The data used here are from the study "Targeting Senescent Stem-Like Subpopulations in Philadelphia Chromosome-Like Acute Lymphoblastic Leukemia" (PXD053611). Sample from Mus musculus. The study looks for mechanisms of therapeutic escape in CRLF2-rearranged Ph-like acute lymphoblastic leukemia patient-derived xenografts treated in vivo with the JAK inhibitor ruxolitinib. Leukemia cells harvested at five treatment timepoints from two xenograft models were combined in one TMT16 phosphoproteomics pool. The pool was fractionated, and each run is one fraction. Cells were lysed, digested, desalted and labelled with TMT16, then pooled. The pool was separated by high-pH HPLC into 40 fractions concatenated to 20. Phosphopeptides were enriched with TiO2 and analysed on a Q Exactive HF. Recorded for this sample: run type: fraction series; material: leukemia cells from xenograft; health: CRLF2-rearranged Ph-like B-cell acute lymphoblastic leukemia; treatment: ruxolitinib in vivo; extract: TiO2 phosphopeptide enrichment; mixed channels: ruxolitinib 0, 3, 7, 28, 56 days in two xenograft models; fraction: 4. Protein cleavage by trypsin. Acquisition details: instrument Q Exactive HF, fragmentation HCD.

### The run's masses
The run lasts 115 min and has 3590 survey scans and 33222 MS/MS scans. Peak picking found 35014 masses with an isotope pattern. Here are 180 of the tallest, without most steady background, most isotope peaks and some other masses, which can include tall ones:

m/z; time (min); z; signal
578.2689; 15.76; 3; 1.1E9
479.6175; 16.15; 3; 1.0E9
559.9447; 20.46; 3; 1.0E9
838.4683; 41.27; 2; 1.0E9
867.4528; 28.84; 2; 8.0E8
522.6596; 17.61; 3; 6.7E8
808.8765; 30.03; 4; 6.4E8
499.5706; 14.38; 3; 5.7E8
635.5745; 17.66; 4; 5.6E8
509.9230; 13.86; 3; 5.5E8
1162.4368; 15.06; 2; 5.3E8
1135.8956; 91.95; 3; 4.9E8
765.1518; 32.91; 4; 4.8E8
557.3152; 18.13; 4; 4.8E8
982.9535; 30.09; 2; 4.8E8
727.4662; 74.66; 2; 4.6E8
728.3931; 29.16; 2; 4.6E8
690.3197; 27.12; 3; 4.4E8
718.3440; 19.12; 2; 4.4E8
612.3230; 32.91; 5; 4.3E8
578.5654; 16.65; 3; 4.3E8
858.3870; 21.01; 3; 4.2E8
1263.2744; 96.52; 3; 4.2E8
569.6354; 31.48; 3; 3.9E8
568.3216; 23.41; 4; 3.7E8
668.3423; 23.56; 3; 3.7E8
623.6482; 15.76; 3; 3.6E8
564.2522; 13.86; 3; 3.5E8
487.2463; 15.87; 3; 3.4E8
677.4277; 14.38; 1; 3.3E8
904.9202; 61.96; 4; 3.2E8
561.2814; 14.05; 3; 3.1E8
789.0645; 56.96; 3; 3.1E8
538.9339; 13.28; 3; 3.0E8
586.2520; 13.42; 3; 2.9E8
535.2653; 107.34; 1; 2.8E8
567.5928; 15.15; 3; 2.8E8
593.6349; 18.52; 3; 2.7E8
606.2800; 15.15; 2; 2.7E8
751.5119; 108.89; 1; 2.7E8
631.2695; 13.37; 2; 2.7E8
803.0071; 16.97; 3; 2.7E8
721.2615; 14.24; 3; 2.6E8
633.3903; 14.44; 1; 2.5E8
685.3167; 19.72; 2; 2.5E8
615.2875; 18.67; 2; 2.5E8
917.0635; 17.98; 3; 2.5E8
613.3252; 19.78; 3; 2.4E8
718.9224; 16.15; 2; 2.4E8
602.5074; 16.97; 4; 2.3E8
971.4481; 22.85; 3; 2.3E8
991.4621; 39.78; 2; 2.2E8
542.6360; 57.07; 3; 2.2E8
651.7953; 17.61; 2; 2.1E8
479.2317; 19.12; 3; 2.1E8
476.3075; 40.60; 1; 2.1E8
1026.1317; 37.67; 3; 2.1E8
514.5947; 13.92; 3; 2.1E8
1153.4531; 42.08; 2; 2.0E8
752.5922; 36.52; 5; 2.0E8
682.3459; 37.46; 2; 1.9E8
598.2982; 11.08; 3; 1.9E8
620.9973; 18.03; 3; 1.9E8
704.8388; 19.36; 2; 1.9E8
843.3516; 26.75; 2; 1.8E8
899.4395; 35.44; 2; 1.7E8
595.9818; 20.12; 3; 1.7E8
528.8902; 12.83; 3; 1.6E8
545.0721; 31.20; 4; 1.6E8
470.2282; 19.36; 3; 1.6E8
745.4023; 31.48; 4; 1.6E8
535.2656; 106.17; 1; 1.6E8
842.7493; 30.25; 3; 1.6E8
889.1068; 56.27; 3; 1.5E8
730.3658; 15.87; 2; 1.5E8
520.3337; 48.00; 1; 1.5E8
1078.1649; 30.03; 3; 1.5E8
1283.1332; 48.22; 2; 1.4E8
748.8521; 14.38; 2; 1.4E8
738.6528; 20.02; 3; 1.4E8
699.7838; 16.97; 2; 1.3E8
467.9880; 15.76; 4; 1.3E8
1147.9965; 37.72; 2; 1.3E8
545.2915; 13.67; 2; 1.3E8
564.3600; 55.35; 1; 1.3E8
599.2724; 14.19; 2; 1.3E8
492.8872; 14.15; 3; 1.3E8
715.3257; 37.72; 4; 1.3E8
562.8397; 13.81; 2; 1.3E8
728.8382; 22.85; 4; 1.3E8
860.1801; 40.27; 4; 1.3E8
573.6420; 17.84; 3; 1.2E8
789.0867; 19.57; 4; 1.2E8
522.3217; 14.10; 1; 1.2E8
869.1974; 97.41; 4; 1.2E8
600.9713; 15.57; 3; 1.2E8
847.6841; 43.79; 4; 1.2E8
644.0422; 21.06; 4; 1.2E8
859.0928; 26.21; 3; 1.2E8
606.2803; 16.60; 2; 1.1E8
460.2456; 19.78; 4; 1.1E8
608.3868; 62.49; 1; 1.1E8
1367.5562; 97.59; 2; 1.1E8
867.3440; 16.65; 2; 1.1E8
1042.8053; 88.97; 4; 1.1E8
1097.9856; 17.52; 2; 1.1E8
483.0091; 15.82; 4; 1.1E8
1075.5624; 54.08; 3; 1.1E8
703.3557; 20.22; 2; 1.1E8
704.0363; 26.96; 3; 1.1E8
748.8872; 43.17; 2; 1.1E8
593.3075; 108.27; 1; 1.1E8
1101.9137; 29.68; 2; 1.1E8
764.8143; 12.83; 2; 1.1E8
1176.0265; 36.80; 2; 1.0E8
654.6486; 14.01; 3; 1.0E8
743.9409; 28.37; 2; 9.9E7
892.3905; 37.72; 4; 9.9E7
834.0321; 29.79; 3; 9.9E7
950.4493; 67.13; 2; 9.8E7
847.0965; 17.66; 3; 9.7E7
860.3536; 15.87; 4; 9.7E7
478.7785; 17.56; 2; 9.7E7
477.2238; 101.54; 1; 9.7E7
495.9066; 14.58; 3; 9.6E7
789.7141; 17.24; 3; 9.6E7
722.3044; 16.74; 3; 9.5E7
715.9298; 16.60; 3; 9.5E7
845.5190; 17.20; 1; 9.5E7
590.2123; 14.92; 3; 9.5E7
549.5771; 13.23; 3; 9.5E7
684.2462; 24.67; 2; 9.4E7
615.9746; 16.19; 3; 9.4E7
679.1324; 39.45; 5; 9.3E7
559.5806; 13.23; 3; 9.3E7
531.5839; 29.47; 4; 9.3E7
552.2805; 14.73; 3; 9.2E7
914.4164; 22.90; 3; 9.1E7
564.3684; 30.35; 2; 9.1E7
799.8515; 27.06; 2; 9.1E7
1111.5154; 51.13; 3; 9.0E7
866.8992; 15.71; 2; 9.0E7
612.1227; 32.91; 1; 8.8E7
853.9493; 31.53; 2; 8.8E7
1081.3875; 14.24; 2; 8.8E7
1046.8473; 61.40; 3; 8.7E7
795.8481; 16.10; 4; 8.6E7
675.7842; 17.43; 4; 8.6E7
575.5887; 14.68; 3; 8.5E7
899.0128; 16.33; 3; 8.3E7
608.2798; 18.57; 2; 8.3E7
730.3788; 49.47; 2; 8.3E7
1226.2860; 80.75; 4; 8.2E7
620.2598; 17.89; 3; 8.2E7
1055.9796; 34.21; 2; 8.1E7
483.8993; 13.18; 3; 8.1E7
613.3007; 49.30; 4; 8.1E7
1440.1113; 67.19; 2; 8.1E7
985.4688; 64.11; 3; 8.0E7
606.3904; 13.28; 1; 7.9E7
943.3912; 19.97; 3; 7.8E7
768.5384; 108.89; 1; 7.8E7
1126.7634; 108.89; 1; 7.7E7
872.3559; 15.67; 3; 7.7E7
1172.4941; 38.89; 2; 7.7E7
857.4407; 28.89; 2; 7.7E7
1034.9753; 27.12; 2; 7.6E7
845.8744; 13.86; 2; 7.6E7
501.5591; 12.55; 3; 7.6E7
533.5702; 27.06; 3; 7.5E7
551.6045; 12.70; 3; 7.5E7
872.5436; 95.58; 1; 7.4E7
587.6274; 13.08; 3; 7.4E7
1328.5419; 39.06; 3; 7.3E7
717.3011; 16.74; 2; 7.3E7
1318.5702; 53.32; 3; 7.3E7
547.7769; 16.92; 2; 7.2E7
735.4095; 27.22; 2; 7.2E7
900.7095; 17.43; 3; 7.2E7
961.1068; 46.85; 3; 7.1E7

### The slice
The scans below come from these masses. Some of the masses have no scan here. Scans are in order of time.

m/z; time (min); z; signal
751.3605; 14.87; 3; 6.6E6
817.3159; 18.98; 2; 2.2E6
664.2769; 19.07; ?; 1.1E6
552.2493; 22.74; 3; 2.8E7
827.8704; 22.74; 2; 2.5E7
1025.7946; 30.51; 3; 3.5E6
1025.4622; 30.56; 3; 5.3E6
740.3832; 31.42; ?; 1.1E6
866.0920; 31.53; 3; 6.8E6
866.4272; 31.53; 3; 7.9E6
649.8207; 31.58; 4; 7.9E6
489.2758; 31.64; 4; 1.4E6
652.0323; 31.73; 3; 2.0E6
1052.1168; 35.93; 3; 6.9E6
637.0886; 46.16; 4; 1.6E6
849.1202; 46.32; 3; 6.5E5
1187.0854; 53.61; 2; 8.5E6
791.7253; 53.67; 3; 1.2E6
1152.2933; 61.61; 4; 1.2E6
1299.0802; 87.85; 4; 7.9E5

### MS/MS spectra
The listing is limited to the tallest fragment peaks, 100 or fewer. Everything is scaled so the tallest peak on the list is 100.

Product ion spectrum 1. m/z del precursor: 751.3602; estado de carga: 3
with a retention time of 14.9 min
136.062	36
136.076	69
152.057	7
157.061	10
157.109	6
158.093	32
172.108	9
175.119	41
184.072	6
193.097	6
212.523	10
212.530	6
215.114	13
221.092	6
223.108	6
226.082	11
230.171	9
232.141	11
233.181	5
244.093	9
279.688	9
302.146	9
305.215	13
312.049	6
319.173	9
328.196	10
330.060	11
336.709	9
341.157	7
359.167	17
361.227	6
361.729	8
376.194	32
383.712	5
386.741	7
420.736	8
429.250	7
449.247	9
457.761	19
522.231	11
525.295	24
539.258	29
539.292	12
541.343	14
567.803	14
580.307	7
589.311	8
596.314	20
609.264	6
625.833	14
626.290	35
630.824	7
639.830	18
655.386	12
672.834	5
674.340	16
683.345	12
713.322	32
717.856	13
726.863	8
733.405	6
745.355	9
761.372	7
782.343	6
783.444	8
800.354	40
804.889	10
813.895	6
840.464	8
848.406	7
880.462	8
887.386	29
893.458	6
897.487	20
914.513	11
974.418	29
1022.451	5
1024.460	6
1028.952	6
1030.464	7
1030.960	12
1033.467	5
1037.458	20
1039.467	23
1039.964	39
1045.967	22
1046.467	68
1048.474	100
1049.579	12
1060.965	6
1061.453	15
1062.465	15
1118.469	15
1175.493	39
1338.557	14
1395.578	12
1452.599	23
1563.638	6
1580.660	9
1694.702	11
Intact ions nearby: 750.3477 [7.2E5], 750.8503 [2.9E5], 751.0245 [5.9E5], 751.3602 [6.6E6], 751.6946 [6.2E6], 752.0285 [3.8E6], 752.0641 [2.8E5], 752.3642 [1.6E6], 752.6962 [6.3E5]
Fragment ions: 136.076 = Y immonium | 175.119 = y1 | 800.354 = y8 | 1175.493 = y13 | 626.290 = y6 | 713.322 = y7 | 376.194 = y4 | 158.093 = y1-NH3 | 887.386 = y9 | 539.258 = y5 | 974.418 = y10 | 1452.599 = y16 | 897.487 = b6-NH3 | 596.314 = b9++ | 457.761 = b6++ | 639.830 = b10++ | 359.167 = y4-NH3 | 674.340 = b11-H2O++ | 1062.465 = y11 isotope | 1061.453 = y11 | 1118.469 = y12 | 541.343 = b2-NH3 | 567.803 = b8++ | 1338.557 = y14 | 305.215 = cleaved tag | 717.856 = b12-H2O++ | 215.114 = y2-NH3 | 1030.960 = b19-NH3++ | 655.386 = b3-NH3 | 1395.578 = y15 | 539.292 = b7++ | 683.345 = b11++ | 1694.702 = y18 | 914.513 = b6 | 232.141 = y2 | 522.231 = y5-NH3 | 804.889 = b14-H2O++ | 328.196 = b3-NH3++ | 279.688 = b2++ | 449.247 = b6-NH3++ | 302.146 = y3-NH3 | 336.709 = b3++ | 319.173 = y3 | 745.355 = precursor-H2O+++ | 1580.660 = y17 | 726.863 = b12++ | 420.736 = b5-NH3++ | 783.444 = b4-NH3 | 840.464 = b5-NH3 | 761.372 = b13-H2O++ | 848.406 = b15-H2O++ | 429.250 = b5++ | 630.824 = b10-H2O++ | 157.109 = y1-H2O | 193.097 = int(GY-CO) | 609.264 = y6-NH3 | 221.092 = int(GY) | 813.895 = b14++ | 1563.638 = y17-NH3 | 782.343 = y8-H2O
Proposed peptide: (tmtpro)-PRNQGGYGGSSSSSSYGSGR (very high)

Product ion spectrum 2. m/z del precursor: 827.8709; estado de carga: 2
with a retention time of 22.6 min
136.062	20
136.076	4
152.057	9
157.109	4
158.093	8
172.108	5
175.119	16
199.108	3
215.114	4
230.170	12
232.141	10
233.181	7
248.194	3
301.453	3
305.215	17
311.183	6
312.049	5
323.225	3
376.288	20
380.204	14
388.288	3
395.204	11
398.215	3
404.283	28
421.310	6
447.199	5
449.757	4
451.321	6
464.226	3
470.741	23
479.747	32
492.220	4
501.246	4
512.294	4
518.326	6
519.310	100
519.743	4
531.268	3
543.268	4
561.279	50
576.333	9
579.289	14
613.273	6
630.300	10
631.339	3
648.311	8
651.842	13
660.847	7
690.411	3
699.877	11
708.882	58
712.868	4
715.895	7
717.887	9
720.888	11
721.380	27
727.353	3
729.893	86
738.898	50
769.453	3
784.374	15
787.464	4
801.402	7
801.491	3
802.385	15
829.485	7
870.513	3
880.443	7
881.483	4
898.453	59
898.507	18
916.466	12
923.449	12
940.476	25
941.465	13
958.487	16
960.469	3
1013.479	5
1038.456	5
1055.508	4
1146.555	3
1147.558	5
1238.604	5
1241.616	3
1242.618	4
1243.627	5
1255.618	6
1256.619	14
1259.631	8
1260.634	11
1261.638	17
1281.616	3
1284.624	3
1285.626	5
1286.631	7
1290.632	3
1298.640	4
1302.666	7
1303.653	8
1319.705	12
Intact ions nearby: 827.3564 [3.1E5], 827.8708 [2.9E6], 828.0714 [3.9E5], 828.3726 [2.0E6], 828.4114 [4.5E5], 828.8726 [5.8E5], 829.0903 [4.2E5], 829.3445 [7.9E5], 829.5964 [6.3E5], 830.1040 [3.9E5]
Fragment ions: 519.310 = b2 | 561.279 = y5-H3PO4 | 404.283 = b1 | 376.288 = a1 | 898.507 = b6-H3PO4 | 305.215 = cleaved tag | 175.119 = y1 | 395.204 = y3 | 232.141 = y2 | 576.333 = b3 | 158.093 = y1-NH3 | 829.485 = b5 | 311.183 = int(GPR) | 1038.456 = y9-H3PO4 | 157.109 = y1-H2O | 449.757 = b6-H3PO4++ | 136.076 = Y immonium | 215.114 = y2-NH3 | 801.491 = a5 | 464.226 = y4-H3PO4
Proposed peptide: (tmtpro)-VDGPRS(ph)PS(ph)YGR (very high)

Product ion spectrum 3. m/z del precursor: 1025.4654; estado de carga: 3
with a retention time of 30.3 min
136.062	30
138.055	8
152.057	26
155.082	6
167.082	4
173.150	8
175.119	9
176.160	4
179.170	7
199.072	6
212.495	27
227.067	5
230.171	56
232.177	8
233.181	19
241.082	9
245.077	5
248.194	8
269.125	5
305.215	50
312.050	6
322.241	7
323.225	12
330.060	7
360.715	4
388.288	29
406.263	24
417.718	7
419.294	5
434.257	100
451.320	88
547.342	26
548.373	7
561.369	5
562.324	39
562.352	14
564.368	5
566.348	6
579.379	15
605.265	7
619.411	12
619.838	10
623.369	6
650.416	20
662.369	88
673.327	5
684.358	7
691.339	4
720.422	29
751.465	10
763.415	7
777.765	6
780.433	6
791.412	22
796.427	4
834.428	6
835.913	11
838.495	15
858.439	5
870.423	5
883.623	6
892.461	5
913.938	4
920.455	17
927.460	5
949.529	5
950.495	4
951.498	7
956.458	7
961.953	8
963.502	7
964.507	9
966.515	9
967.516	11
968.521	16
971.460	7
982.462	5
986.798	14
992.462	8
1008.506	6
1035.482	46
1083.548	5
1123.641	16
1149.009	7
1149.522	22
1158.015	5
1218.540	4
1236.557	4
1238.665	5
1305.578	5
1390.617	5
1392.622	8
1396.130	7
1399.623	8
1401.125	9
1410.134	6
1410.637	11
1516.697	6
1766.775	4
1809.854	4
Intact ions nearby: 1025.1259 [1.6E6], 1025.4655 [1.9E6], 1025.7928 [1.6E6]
Fragment ions: 434.257 = b1 | 662.369 = b3 | 451.320 = y1 | 305.215 = cleaved tag | 1035.482 = b6 | 562.324 = y7++ | 547.342 = b2 | 406.263 = a1 | 791.412 = b4 | 1149.522 = b7 | 650.416 = y3 | 920.455 = b5 | 1123.641 = y7 | 579.379 = y2 | 838.495 = y5 | 562.352 = y2-NH3 | 835.913 = y12++ | 619.838 = y8++ | 751.465 = y4 | 1392.622 = b10-H3PO4 | 992.462 = precursor-H3PO4+++ | 763.415 = a4 | 684.358 = y9++ | 227.067 = int(DE-H2O) | 1238.665 = y8 | 892.461 = a5 | 245.077 = int(DE) | 870.423 = y13-H3PO4++ | 1305.578 = b9-H3PO4 | 561.369 = y2-H2O | 949.529 = y6-H2O | 913.938 = y14-H3PO4++ | 1218.540 = b8-H2O | 1236.557 = b8
Proposed peptide: (tmtpro)-ELDEEDNSS(ph)SSEEDRESTAQK(tmtpro) selected as M+1 (moderate); or (tmtpro)-ELDEEDNSSSS(ph)EEDRESTAQK(tmtpro) selected as M+1 (very low); or (tmtpro)-ELDEEDNSSS(ph)SEEDRESTAQK(tmtpro) selected as M+1 (very low)
The peaks do not settle the modification site.

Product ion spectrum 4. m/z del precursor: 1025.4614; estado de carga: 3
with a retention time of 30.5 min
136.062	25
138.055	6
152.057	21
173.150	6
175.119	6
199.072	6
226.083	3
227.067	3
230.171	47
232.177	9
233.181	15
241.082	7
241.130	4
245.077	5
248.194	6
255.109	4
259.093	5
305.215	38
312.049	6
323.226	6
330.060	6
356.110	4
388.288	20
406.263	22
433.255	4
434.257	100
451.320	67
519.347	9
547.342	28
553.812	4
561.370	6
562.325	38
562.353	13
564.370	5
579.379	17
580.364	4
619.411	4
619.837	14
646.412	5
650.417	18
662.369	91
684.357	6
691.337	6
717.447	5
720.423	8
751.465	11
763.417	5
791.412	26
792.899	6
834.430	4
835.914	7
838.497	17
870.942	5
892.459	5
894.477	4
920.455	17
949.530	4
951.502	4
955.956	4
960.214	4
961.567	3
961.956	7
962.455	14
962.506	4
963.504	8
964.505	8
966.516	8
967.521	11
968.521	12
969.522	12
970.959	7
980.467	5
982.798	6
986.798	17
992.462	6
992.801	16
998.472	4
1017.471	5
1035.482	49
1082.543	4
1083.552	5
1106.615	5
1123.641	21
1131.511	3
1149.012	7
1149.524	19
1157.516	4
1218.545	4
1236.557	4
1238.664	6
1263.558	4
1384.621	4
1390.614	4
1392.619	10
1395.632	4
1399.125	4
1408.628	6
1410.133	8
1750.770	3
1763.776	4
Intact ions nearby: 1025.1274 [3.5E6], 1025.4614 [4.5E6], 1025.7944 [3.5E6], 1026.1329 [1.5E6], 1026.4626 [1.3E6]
Fragment ions: 434.257 = b1 | 662.369 = b3 | 451.320 = y1 | 1035.482 = b6 | 305.215 = cleaved tag | 562.325 = y7++ | 547.342 = b2 | 791.412 = b4 | 406.263 = a1 | 1123.641 = y7 | 1149.524 = b7 | 650.417 = y3 | 920.455 = b5 | 579.379 = y2 | 838.497 = y5 | 992.801 = precursor-H3PO4+++ isotope | 619.837 = y8++ | 562.353 = y2-NH3 | 751.465 = y4 | 1392.619 = b10-H3PO4 | 519.347 = a2 | 835.914 = y12++ | 970.959 = y15-H3PO4++ | 241.082 = int(EE-H2O) | 684.357 = y9++ | 1238.664 = y8 | 561.370 = y2-H2O | 992.462 = precursor-H3PO4+++ | 892.459 = a5 | 763.417 = a4 | 245.077 = int(DE) | 1017.471 = b6-H2O | 1106.615 = y7-NH3 | 259.093 = int(EE) | 1157.516 = y18-H3PO4++ | 1236.557 = b8 | 553.812 = y7-NH3++ | 1218.545 = b8-H2O | 949.530 = y6-H2O | 227.067 = int(DE-H2O) | 1131.511 = b7-H2O
Proposed peptide: (tmtpro)-ELDEEDNSS(ph)SSEEDRESTAQK(tmtpro) selected as M+1 (moderate); or (tmtpro)-ELDEEDNSSS(ph)SEEDRESTAQK(tmtpro) selected as M+1 (very low); or (tmtpro)-ELDEEDNS(ph)SSSEEDRESTAQK(tmtpro) selected as M+1 (very low)
The peaks do not settle the modification site.

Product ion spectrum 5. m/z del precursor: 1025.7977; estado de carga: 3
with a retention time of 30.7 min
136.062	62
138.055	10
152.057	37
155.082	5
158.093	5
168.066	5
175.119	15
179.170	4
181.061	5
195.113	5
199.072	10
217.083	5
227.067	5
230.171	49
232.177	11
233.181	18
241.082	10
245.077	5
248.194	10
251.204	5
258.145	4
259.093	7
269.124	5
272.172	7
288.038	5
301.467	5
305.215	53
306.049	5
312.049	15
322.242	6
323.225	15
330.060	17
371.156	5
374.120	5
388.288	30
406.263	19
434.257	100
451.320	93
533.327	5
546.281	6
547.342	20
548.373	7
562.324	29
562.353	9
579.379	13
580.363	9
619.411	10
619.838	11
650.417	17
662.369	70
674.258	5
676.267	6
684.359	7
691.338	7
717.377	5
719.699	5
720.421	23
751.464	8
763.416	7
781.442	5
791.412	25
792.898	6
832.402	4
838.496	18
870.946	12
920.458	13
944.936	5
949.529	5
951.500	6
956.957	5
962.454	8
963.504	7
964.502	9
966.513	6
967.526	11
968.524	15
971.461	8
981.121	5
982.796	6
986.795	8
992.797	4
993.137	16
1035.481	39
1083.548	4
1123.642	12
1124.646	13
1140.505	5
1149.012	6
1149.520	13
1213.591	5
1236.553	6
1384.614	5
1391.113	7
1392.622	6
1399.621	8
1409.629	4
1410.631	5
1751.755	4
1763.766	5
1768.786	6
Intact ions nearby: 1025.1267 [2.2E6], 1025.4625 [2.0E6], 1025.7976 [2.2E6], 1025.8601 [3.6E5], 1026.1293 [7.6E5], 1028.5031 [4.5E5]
Fragment ions: 434.257 = b1 | 451.320 = y1 | 662.369 = b3 | 305.215 = cleaved tag | 1035.481 = b6 | 562.324 = y7++ | 791.412 = b4 | 547.342 = b2 | 406.263 = a1 | 838.496 = y5 | 650.417 = y3 | 1149.520 = b7 | 579.379 = y2 | 920.458 = b5 | 1124.646 = y7 isotope | 1123.642 = y7 | 619.838 = y8++ | 199.072 = int(SE-H2O) | 241.082 = int(EE-H2O) | 562.353 = y2-NH3 | 751.464 = y4 | 763.416 = a4 | 259.093 = int(EE) | 684.359 = y9++ | 1392.622 = b10-H3PO4 | 1236.553 = b8 | 245.077 = int(DE) | 374.120 = int(DEE) | 227.067 = int(DE-H2O) | 217.083 = int(SE) | 949.529 = y6-H2O
Proposed peptide: (tmtpro)-ELDEEDNSSS(ph)SEEDRESTAQK(tmtpro) selected as M+2 (very low); or (tmtpro)-ELDEEDNSSSS(ph)EEDRESTAQK(tmtpro) selected as M+2 (very low); or (tmtpro)-ELDEEDNSS(ph)SSEEDRESTAQK(tmtpro) selected as M+2 (very low)
The peaks do not settle the modification site.

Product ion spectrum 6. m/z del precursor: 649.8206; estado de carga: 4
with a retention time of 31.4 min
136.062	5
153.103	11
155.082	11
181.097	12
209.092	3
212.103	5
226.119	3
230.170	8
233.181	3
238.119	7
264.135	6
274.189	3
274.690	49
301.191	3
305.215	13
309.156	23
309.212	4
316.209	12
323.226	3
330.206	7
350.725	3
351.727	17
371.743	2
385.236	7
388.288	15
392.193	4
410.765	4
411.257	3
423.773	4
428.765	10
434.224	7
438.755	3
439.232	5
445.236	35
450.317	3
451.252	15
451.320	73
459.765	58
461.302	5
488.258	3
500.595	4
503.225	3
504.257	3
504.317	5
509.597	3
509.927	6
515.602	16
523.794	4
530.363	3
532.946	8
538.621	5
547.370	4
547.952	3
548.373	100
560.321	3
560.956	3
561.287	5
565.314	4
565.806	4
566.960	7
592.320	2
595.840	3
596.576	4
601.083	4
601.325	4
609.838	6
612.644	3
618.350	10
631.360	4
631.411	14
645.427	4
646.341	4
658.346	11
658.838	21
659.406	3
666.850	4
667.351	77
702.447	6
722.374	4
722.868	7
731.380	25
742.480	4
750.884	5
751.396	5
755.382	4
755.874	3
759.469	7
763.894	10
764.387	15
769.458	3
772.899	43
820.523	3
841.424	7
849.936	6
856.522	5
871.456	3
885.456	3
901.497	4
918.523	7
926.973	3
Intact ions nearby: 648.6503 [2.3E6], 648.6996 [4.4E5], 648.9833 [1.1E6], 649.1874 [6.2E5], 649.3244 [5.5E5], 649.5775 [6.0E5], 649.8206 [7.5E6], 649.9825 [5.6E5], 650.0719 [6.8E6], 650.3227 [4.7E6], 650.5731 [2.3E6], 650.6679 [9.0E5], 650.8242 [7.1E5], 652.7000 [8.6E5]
Fragment ions: 548.373 = y2 | 667.351 = b8++ | 451.320 = y1 | 459.765 = b4++ | 274.690 = y2++ | 772.899 = b10-H3PO4++ | 445.236 = b8+++ | 731.380 = b9++ | 658.838 = b8-NH3++ | 351.727 = y4-H3PO4++ | 451.252 = b4-NH3++ | 631.411 = y3-H3PO4 | 305.215 = cleaved tag | 316.209 = y3-H3PO4++ | 658.346 = b8-H2O++ | 155.082 = int(PG) | 428.765 = y6-H3PO4++ | 918.523 = b4 | 722.868 = b9-NH3++ | 759.469 = y5-H3PO4 | 702.447 = y4-H3PO4 | 609.838 = b7++ | 849.936 = b12-H3PO4++ | 856.522 = y6-H3PO4 | 565.806 = b6-NH3++ | 523.794 = b5++ | 309.212 = b2++ | 722.374 = b9-H2O++ | 601.325 = b7-NH3++ | 565.314 = b6-H2O++ | 901.497 = b4-NH3 | 226.119 = int(PGA) | 530.363 = y2-H2O | 885.456 = b13-H3PO4++
Proposed peptide: (tmtpro)-RRWDQTADQT(ph)PGAT(ph)PK(tmtpro) (very high)

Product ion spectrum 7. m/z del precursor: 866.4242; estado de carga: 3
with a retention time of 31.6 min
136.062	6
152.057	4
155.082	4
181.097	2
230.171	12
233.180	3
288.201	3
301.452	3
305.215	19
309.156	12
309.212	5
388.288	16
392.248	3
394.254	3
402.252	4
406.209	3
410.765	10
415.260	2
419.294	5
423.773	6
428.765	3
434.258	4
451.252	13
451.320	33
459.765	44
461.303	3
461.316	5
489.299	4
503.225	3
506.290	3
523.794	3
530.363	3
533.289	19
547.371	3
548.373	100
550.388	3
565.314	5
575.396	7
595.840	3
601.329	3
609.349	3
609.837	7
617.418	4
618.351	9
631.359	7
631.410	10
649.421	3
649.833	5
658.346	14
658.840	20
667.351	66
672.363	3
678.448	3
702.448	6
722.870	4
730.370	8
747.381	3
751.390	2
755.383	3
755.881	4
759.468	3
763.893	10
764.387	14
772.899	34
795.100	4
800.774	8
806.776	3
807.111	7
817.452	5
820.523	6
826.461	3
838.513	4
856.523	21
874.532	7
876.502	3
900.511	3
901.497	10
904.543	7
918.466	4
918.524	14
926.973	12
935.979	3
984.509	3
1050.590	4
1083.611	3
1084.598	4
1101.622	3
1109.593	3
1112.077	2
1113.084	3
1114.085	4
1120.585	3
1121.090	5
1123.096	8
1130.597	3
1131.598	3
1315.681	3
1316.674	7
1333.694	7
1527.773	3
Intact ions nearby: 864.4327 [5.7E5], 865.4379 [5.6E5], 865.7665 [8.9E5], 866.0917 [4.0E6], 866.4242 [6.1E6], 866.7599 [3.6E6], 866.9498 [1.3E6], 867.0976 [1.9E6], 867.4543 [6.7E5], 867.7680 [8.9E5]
Fragment ions: 548.373 = y2 | 667.351 = b8++ | 459.765 = b4++ | 772.899 = b10-H3PO4++ | 451.320 = y1 | 856.523 = y6-H3PO4 | 658.840 = b8-NH3++ | 305.215 = cleaved tag | 918.524 = b4 | 658.346 = b8-H2O++ | 451.252 = b4-NH3++ | 631.410 = y3-H3PO4 | 901.497 = b4-NH3 | 1333.694 = b8 | 1316.674 = b8-NH3 | 609.837 = b7++ | 702.448 = y4-H3PO4 | 309.212 = b2++ | 461.316 = b1 | 565.314 = b6-H2O++ | 402.252 = b3++ | 617.418 = b2 | 722.870 = b9-NH3++ | 155.082 = int(PG) | 1315.681 = b8-H2O | 428.765 = y6-H3PO4++ | 1131.598 = b6-NH3 isotope | 1130.597 = b6-NH3 | 530.363 = y2-H2O | 523.794 = b5++ | 759.468 = y5-H3PO4 | 601.329 = b7-NH3++ | 900.511 = b4-H2O
Proposed peptide: (tmtpro)-RRWDQTADQT(ph)PGAT(ph)PK(tmtpro) selected as M+1 (very high)

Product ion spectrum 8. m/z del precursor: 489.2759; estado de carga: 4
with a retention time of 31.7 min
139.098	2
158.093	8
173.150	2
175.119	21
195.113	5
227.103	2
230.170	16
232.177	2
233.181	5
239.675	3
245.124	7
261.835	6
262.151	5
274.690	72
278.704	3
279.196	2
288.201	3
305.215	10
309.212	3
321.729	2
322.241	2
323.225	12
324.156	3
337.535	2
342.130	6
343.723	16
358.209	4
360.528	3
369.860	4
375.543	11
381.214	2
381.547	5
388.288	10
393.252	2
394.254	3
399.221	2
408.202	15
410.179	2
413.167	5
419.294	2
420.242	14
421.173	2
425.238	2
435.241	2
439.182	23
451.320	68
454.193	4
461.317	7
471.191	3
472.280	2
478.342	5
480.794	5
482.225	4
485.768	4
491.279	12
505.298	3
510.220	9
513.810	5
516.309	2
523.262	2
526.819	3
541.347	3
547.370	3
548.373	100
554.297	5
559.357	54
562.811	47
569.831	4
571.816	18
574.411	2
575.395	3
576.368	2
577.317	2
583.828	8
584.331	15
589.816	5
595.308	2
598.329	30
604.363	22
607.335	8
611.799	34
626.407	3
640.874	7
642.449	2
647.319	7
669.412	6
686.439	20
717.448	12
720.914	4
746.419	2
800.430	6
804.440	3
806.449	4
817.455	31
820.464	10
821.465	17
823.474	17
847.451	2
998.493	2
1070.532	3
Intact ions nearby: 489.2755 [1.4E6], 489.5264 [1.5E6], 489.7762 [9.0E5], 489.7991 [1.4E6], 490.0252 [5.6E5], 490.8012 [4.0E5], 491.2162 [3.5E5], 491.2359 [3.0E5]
Fragment ions: 548.373 = y2 | 274.690 = y2++ | 451.320 = y1 | 562.811 = b7-H3PO4++ | 611.799 = b7++ | 598.329 = b8-H3PO4++ | 439.182 = int(PPED) | 686.439 = b3-H3PO4 | 343.723 = b3-H3PO4++ | 408.202 = b7+++ | 305.215 = cleaved tag | 510.220 = int(PPEDA) | 461.317 = b1 | 647.319 = b8++ | 342.130 = int(PED) | 413.167 = int(PEDA) | 195.113 = int(PP) | 369.860 = b6+++ | 309.212 = b2++ | 324.156 = int(PPE) | 505.298 = b6-H3PO4++ | 227.103 = int(PE)
Proposed peptide: (tmtpro)-RRS(ph)PPEDAIPK(tmtpro) (very high)

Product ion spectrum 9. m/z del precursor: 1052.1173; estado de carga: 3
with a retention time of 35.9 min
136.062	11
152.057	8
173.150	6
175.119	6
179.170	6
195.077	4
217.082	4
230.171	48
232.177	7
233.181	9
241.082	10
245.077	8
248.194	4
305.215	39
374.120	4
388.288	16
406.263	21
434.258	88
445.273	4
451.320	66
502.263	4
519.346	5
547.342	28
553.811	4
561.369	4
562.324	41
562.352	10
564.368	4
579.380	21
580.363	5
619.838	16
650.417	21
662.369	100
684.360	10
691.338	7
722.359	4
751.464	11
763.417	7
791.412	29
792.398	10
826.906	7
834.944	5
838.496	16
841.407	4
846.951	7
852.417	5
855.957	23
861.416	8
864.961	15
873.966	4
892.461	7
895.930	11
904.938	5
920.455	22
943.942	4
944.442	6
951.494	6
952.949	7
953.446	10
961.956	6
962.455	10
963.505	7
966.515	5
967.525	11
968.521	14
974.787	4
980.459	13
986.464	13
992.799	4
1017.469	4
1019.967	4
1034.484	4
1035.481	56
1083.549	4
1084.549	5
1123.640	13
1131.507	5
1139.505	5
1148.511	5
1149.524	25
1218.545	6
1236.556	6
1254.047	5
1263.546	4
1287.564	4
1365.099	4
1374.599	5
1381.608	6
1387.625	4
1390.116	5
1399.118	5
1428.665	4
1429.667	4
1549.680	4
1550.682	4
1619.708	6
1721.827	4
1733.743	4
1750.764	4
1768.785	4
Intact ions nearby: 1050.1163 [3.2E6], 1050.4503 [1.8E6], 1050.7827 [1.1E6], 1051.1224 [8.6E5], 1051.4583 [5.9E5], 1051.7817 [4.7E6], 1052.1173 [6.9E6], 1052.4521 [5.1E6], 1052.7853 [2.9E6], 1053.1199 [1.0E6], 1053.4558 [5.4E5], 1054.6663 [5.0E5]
Fragment ions: 662.369 = b3 | 434.258 = b1 | 451.320 = y1 | 1035.481 = b6 | 562.324 = y7++ | 305.215 = cleaved tag | 791.412 = b4 | 547.342 = b2 | 1149.524 = b7 | 920.455 = b5 | 406.263 = a1 | 579.380 = y2 | 650.417 = y3 | 838.496 = y5 | 619.838 = y8++ | 1123.640 = y7 | 751.464 = y4 | 562.352 = y2-NH3 | 792.398 = y11++ | 684.360 = y9++ | 245.077 = int(DE) | 763.417 = a4 | 892.461 = a5 | 826.906 = y12-H3PO4++ | 1218.545 = b8-H2O | 1236.556 = b8 | 519.346 = a2 | 1131.507 = b7-H2O | 374.120 = int(DEE) | 561.369 = y2-H2O | 1733.743 = y12-NH3 | 553.811 = y7-NH3++ | 1017.469 = b6-H2O | 217.082 = int(SE)
Proposed peptide: (tmtpro)-ELDEEDNSS(ph)S(ph)SEEDRESTAQK(tmtpro) selected as M+1 (high); or (tmtpro)-ELDEEDNSS(ph)SS(ph)EEDRESTAQK(tmtpro) selected as M+1 (very low); or (tmtpro)-ELDEEDNS(ph)SS(ph)SEEDRESTAQK(tmtpro) selected as M+1 (very low)
The peaks do not settle the modification site.

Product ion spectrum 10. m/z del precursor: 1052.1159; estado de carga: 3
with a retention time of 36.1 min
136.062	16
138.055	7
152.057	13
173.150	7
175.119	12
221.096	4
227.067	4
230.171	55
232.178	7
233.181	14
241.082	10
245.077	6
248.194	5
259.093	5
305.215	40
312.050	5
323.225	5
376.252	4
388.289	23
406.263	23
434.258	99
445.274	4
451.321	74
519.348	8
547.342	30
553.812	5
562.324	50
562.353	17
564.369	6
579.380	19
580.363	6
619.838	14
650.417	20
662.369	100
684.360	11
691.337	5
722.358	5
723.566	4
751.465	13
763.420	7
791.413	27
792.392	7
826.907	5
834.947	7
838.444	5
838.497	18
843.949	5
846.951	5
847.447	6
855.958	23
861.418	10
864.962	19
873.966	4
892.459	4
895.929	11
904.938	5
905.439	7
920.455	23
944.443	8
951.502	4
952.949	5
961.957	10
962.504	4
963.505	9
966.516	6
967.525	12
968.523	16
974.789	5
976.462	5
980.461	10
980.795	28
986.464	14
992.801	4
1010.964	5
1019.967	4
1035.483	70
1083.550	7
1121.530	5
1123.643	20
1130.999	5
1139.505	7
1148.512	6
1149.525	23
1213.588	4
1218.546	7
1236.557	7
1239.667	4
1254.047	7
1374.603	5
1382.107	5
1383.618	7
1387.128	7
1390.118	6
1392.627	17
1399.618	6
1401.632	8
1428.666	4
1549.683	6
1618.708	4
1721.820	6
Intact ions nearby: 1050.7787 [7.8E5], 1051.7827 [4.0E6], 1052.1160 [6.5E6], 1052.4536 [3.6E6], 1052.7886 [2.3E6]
Fragment ions: 662.369 = b3 | 434.258 = b1 | 451.321 = y1 | 1035.483 = b6 | 562.324 = y7++ | 305.215 = cleaved tag | 547.342 = b2 | 791.413 = b4 | 1149.525 = b7 | 920.455 = b5 | 406.263 = a1 | 1123.643 = y7 | 650.417 = y3 | 579.380 = y2 | 838.497 = y5 | 562.353 = y2-NH3 | 619.838 = y8++ | 751.465 = y4 | 684.360 = y9++ | 241.082 = int(EE-H2O) | 519.348 = a2 | 792.392 = y11++ | 1236.557 = b8 | 763.420 = a4 | 1218.546 = b8-H2O | 245.077 = int(DE) | 826.907 = y12-H3PO4++ | 1121.530 = a7 | 553.812 = y7-NH3++ | 259.093 = int(EE) | 892.459 = a5 | 227.067 = int(DE-H2O)
Proposed peptide: (tmtpro)-ELDEEDNSS(ph)S(ph)SEEDRESTAQK(tmtpro) selected as M+1 (moderate); or (tmtpro)-ELDEEDNSS(ph)SS(ph)EEDRESTAQK(tmtpro) selected as M+1 (very low); or (tmtpro)-ELDEEDNS(ph)SS(ph)SEEDRESTAQK(tmtpro) selected as M+1 (very low)
The peaks do not settle the modification site.

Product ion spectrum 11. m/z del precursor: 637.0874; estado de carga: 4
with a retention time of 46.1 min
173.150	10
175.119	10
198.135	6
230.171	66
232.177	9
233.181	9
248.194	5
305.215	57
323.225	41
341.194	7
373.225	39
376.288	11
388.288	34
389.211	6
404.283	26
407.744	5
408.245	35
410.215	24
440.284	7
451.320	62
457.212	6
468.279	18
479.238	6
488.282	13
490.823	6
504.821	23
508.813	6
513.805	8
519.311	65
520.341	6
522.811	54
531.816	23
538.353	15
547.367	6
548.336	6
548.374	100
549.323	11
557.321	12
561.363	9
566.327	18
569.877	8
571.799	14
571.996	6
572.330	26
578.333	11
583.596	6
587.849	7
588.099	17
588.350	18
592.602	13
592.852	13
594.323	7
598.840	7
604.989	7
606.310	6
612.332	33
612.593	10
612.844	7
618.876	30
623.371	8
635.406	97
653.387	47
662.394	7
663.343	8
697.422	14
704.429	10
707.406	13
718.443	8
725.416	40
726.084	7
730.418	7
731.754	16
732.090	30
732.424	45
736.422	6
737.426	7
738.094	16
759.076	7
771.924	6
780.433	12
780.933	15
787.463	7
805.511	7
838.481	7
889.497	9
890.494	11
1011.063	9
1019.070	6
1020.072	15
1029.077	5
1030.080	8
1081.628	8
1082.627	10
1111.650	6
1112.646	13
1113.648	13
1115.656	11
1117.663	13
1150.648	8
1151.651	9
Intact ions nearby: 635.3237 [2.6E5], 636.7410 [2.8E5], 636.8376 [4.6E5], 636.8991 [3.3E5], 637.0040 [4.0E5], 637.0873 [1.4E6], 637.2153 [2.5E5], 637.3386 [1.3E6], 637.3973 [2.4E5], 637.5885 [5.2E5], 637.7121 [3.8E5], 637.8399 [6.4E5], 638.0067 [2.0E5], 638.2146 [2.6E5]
Fragment ions: 635.406 = y3 | 519.311 = b2 | 451.320 = y1 | 305.215 = cleaved tag | 522.811 = y7-H3PO4++ | 653.387 = b7-H3PO4++ | 618.876 = b6++ | 404.283 = b1 | 504.821 = b4++ | 538.353 = y2 | 571.799 = y7++ | 376.288 = a1 | 704.429 = y4-H3PO4 | 612.593 = precursor-H3PO4++++ | 561.363 = b5++ | 718.443 = int(DGK(tmtpro)L) | 341.194 = int(PSR) | 612.844 = precursor-H3PO4++++ isotope | 520.341 = y2-H2O | 606.310 = y8-H3PO4++ | 548.336 = a3
Proposed peptide: (tmtpro)-VDGK(tmtpro)LDS(ph)PSRS(ph)PSK(tmtpro) (high); or (tmtpro)-VDGK(tmtpro)LDS(ph)PS(ph)RSPSK(tmtpro) (very low)
The peaks do not settle the modification site.

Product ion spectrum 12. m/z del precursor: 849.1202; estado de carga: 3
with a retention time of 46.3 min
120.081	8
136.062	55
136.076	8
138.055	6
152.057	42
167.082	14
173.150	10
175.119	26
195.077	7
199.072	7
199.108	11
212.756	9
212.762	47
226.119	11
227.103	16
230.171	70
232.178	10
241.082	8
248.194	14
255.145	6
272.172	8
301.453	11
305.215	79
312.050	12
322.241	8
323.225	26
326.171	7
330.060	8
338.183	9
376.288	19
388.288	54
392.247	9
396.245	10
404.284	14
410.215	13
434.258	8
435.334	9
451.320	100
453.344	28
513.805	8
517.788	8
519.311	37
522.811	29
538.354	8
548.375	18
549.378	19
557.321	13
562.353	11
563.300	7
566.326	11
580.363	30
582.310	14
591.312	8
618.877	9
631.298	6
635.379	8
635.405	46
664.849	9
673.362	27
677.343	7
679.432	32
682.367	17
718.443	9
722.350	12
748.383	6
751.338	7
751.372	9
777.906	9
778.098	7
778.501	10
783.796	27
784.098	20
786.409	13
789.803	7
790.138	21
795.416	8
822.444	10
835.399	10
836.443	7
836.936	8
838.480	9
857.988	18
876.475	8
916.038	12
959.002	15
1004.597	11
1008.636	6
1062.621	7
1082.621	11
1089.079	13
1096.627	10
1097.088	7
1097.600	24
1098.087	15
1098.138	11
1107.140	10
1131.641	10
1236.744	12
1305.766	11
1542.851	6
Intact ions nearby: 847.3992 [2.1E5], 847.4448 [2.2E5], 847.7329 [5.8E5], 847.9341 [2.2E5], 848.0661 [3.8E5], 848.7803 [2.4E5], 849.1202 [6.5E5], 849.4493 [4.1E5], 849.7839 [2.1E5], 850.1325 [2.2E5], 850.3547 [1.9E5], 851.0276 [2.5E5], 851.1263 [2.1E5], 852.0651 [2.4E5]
Same neutral mass as scan 11, in a different charge state and at about the same time. The peaks in common include scan 11's b1, b2, b6++, y1, y2 and y3.
Fragment ions: 451.320 = y1 | 305.215 = cleaved tag | 635.405 = y3 | 519.311 = b2 | 522.811 = y7-H3PO4++ | 376.288 = a1 | 404.284 = b1 | 1236.744 = b6 | 1305.766 = b7-H3PO4 | 618.877 = b6++ | 538.354 = y2 | 1008.636 = b4
Proposed peptide: (tmtpro)-VDGK(tmtpro)LDS(ph)PSRS(ph)PSK(tmtpro) (moderate); or (tmtpro)-VDGK(tmtpro)LDS(ph)PS(ph)RSPSK(tmtpro) (very low)
The peaks do not settle the modification site.

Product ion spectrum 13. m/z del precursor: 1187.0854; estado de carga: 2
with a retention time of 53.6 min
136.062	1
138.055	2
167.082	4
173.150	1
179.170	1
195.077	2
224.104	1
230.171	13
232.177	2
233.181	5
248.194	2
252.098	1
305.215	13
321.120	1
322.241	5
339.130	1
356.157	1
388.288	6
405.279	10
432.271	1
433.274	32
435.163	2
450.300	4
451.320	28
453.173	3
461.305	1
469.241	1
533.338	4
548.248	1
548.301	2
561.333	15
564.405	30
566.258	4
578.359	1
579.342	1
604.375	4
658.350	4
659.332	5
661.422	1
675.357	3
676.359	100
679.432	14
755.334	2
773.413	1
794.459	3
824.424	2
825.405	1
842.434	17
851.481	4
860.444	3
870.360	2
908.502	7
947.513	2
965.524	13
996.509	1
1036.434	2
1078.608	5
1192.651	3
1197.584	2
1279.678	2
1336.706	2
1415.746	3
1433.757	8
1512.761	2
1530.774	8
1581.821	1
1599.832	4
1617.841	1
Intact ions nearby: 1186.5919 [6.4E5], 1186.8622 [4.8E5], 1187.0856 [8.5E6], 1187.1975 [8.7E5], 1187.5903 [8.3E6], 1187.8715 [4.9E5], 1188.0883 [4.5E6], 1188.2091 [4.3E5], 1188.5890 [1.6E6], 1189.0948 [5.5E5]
Fragment ions: 676.359 = b3 | 433.274 = b1 | 564.405 = y2 | 451.320 = y1 | 842.434 = b5-H3PO4 | 561.333 = b2 | 679.432 = y3 | 305.215 = cleaved tag | 965.524 = y7 | 405.279 = a1 | 1433.757 = y12 | 908.502 = y6 | 1078.608 = y8 | 659.332 = b3-NH3 | 533.338 = a2 | 851.481 = y5 | 658.350 = b3-H2O | 1599.832 = y14-H3PO4 | 794.459 = y4 | 1192.651 = y9 | 1415.746 = y12-H2O | 1336.706 = y11 | 947.513 = y7-H2O | 1197.584 = b9-H3PO4 | 1279.678 = y10 | 469.241 = int(PGSNL) | 661.422 = y3-H2O | 773.413 = b4 | 356.157 = int(PGSN) | 996.509 = b7-H3PO4
Proposed peptide: (tmtpro)-QQDPS(ph)PGSNLGGGDDLK(tmtpro) (very high)

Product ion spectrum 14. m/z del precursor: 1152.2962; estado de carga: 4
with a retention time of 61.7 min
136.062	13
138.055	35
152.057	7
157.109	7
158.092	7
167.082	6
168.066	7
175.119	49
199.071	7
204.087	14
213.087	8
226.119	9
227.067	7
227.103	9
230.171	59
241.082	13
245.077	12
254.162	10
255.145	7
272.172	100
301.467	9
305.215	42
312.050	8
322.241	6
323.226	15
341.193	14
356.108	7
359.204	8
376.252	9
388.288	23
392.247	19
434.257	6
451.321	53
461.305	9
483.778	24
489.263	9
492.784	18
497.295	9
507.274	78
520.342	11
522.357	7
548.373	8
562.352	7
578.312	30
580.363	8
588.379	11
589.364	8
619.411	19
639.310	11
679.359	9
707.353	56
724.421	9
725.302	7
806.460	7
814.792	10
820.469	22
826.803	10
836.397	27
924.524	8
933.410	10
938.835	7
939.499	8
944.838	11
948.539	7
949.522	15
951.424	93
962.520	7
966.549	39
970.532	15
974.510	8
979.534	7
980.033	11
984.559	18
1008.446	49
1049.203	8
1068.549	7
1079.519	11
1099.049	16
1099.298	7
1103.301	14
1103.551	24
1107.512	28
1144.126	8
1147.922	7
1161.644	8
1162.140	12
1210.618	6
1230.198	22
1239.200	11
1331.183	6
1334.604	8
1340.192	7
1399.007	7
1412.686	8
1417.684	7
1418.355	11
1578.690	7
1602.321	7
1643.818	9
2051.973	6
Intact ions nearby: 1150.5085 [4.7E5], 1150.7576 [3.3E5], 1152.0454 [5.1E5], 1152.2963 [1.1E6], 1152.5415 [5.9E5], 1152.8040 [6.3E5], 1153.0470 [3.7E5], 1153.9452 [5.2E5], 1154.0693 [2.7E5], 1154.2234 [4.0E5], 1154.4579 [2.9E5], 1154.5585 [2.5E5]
Fragment ions: 272.172 = y2 | 951.424 = b6 | 507.274 = b2 | 707.353 = b4 | 175.119 = y1 | 1008.446 = b7 | 305.215 = cleaved tag | 966.549 = y8-H3PO4 | 578.312 = b3 | 1107.512 = b8 | 836.397 = b5 | 483.778 = y8-H3PO4++ | 1230.198 = y16-H3PO4++ | 392.247 = b1 | 970.532 = y14-H3PO4++ | 341.193 = y3-H3PO4 | 245.077 = int(ED) | 1079.519 = a8 | 520.342 = int(SK(tmtpro)) | 933.410 = b6-H2O | 254.162 = y2-H2O | 724.421 = y6-H3PO4 | 489.263 = b2-H2O | 497.295 = y4-H3PO4 | 679.359 = a4 | 974.510 = int(PK(tmtpro)AEED) | 1334.604 = b11-H3PO4 | 227.067 = int(ED-H2O) | 158.092 = y1-NH3 | 157.109 = y1-H2O | 255.145 = y2-NH3 | 1210.618 = y10-H3PO4
Proposed peptide: (tmtpro)-SDAEEDGVTGS(ph)QDEEDSK(tmtpro)PK(tmtpro)AEEDEILNRS(ph)PR selected as M+1 (moderate); or (tmtpro)-SDAEEDGVT(ph)GSQDEEDSK(tmtpro)PK(tmtpro)AEEDEILNRS(ph)PR selected as M+1 (very low)
The peaks do not settle the modification site.

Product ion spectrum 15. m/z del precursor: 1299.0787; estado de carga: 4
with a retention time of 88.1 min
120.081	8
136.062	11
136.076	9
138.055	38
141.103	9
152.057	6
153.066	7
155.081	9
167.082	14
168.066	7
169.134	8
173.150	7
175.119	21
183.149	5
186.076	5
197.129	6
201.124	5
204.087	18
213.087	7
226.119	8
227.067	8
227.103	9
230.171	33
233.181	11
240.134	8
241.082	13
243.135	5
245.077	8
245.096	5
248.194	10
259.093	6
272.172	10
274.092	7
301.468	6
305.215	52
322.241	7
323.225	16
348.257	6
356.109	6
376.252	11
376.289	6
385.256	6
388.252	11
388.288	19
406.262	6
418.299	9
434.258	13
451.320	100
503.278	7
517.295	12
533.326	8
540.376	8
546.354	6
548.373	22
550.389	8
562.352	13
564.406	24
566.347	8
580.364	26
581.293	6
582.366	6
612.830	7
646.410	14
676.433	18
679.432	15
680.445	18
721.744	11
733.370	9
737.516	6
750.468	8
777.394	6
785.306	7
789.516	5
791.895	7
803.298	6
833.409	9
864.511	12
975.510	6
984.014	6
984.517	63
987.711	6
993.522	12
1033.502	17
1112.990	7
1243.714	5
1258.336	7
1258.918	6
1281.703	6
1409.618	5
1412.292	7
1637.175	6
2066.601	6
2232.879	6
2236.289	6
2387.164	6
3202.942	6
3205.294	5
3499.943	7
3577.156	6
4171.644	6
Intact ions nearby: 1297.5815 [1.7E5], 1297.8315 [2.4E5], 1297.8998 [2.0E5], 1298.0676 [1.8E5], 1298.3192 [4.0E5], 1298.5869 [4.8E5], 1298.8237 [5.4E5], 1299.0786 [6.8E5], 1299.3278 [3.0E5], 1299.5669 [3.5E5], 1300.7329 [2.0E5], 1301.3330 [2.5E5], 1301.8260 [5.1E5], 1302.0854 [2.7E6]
Fragment ions: -
Proposed peptide: unknown

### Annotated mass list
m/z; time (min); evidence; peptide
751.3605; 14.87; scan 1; (tmtpro)-PRNQGGYGGSSSSSSYGSGR
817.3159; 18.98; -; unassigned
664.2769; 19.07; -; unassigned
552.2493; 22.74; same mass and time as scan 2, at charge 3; (tmtpro)-VDGPRS(ph)PS(ph)YGR
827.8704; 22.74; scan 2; (tmtpro)-VDGPRS(ph)PS(ph)YGR
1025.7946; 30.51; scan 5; (tmtpro)-ELDEEDNSSS(ph)SEEDRESTAQK(tmtpro) selected as M+2 (site uncertain)
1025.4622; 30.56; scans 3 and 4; (tmtpro)-ELDEEDNSS(ph)SSEEDRESTAQK(tmtpro) selected as M+1 (site uncertain)
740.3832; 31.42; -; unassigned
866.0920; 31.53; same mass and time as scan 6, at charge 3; (tmtpro)-RRWDQTADQT(ph)PGAT(ph)PK(tmtpro)
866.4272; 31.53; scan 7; (tmtpro)-RRWDQTADQT(ph)PGAT(ph)PK(tmtpro) selected as M+1
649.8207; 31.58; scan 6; (tmtpro)-RRWDQTADQT(ph)PGAT(ph)PK(tmtpro)
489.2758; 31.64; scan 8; (tmtpro)-RRS(ph)PPEDAIPK(tmtpro)
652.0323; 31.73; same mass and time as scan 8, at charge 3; (tmtpro)-RRS(ph)PPEDAIPK(tmtpro)
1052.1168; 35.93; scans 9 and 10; (tmtpro)-ELDEEDNSS(ph)S(ph)SEEDRESTAQK(tmtpro) selected as M+1 (site uncertain)
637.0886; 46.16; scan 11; (tmtpro)-VDGK(tmtpro)LDS(ph)PSRS(ph)PSK(tmtpro) (site uncertain)
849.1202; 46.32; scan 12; (tmtpro)-VDGK(tmtpro)LDS(ph)PSRS(ph)PSK(tmtpro) (site uncertain)
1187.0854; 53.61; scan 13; (tmtpro)-QQDPS(ph)PGSNLGGGDDLK(tmtpro)
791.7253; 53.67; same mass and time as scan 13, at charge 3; (tmtpro)-QQDPS(ph)PGSNLGGGDDLK(tmtpro)
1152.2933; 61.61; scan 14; (tmtpro)-SDAEEDGVTGS(ph)QDEEDSK(tmtpro)PK(tmtpro)AEEDEILNRS(ph)PR selected as M+1 (site uncertain)
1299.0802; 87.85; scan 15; unassigned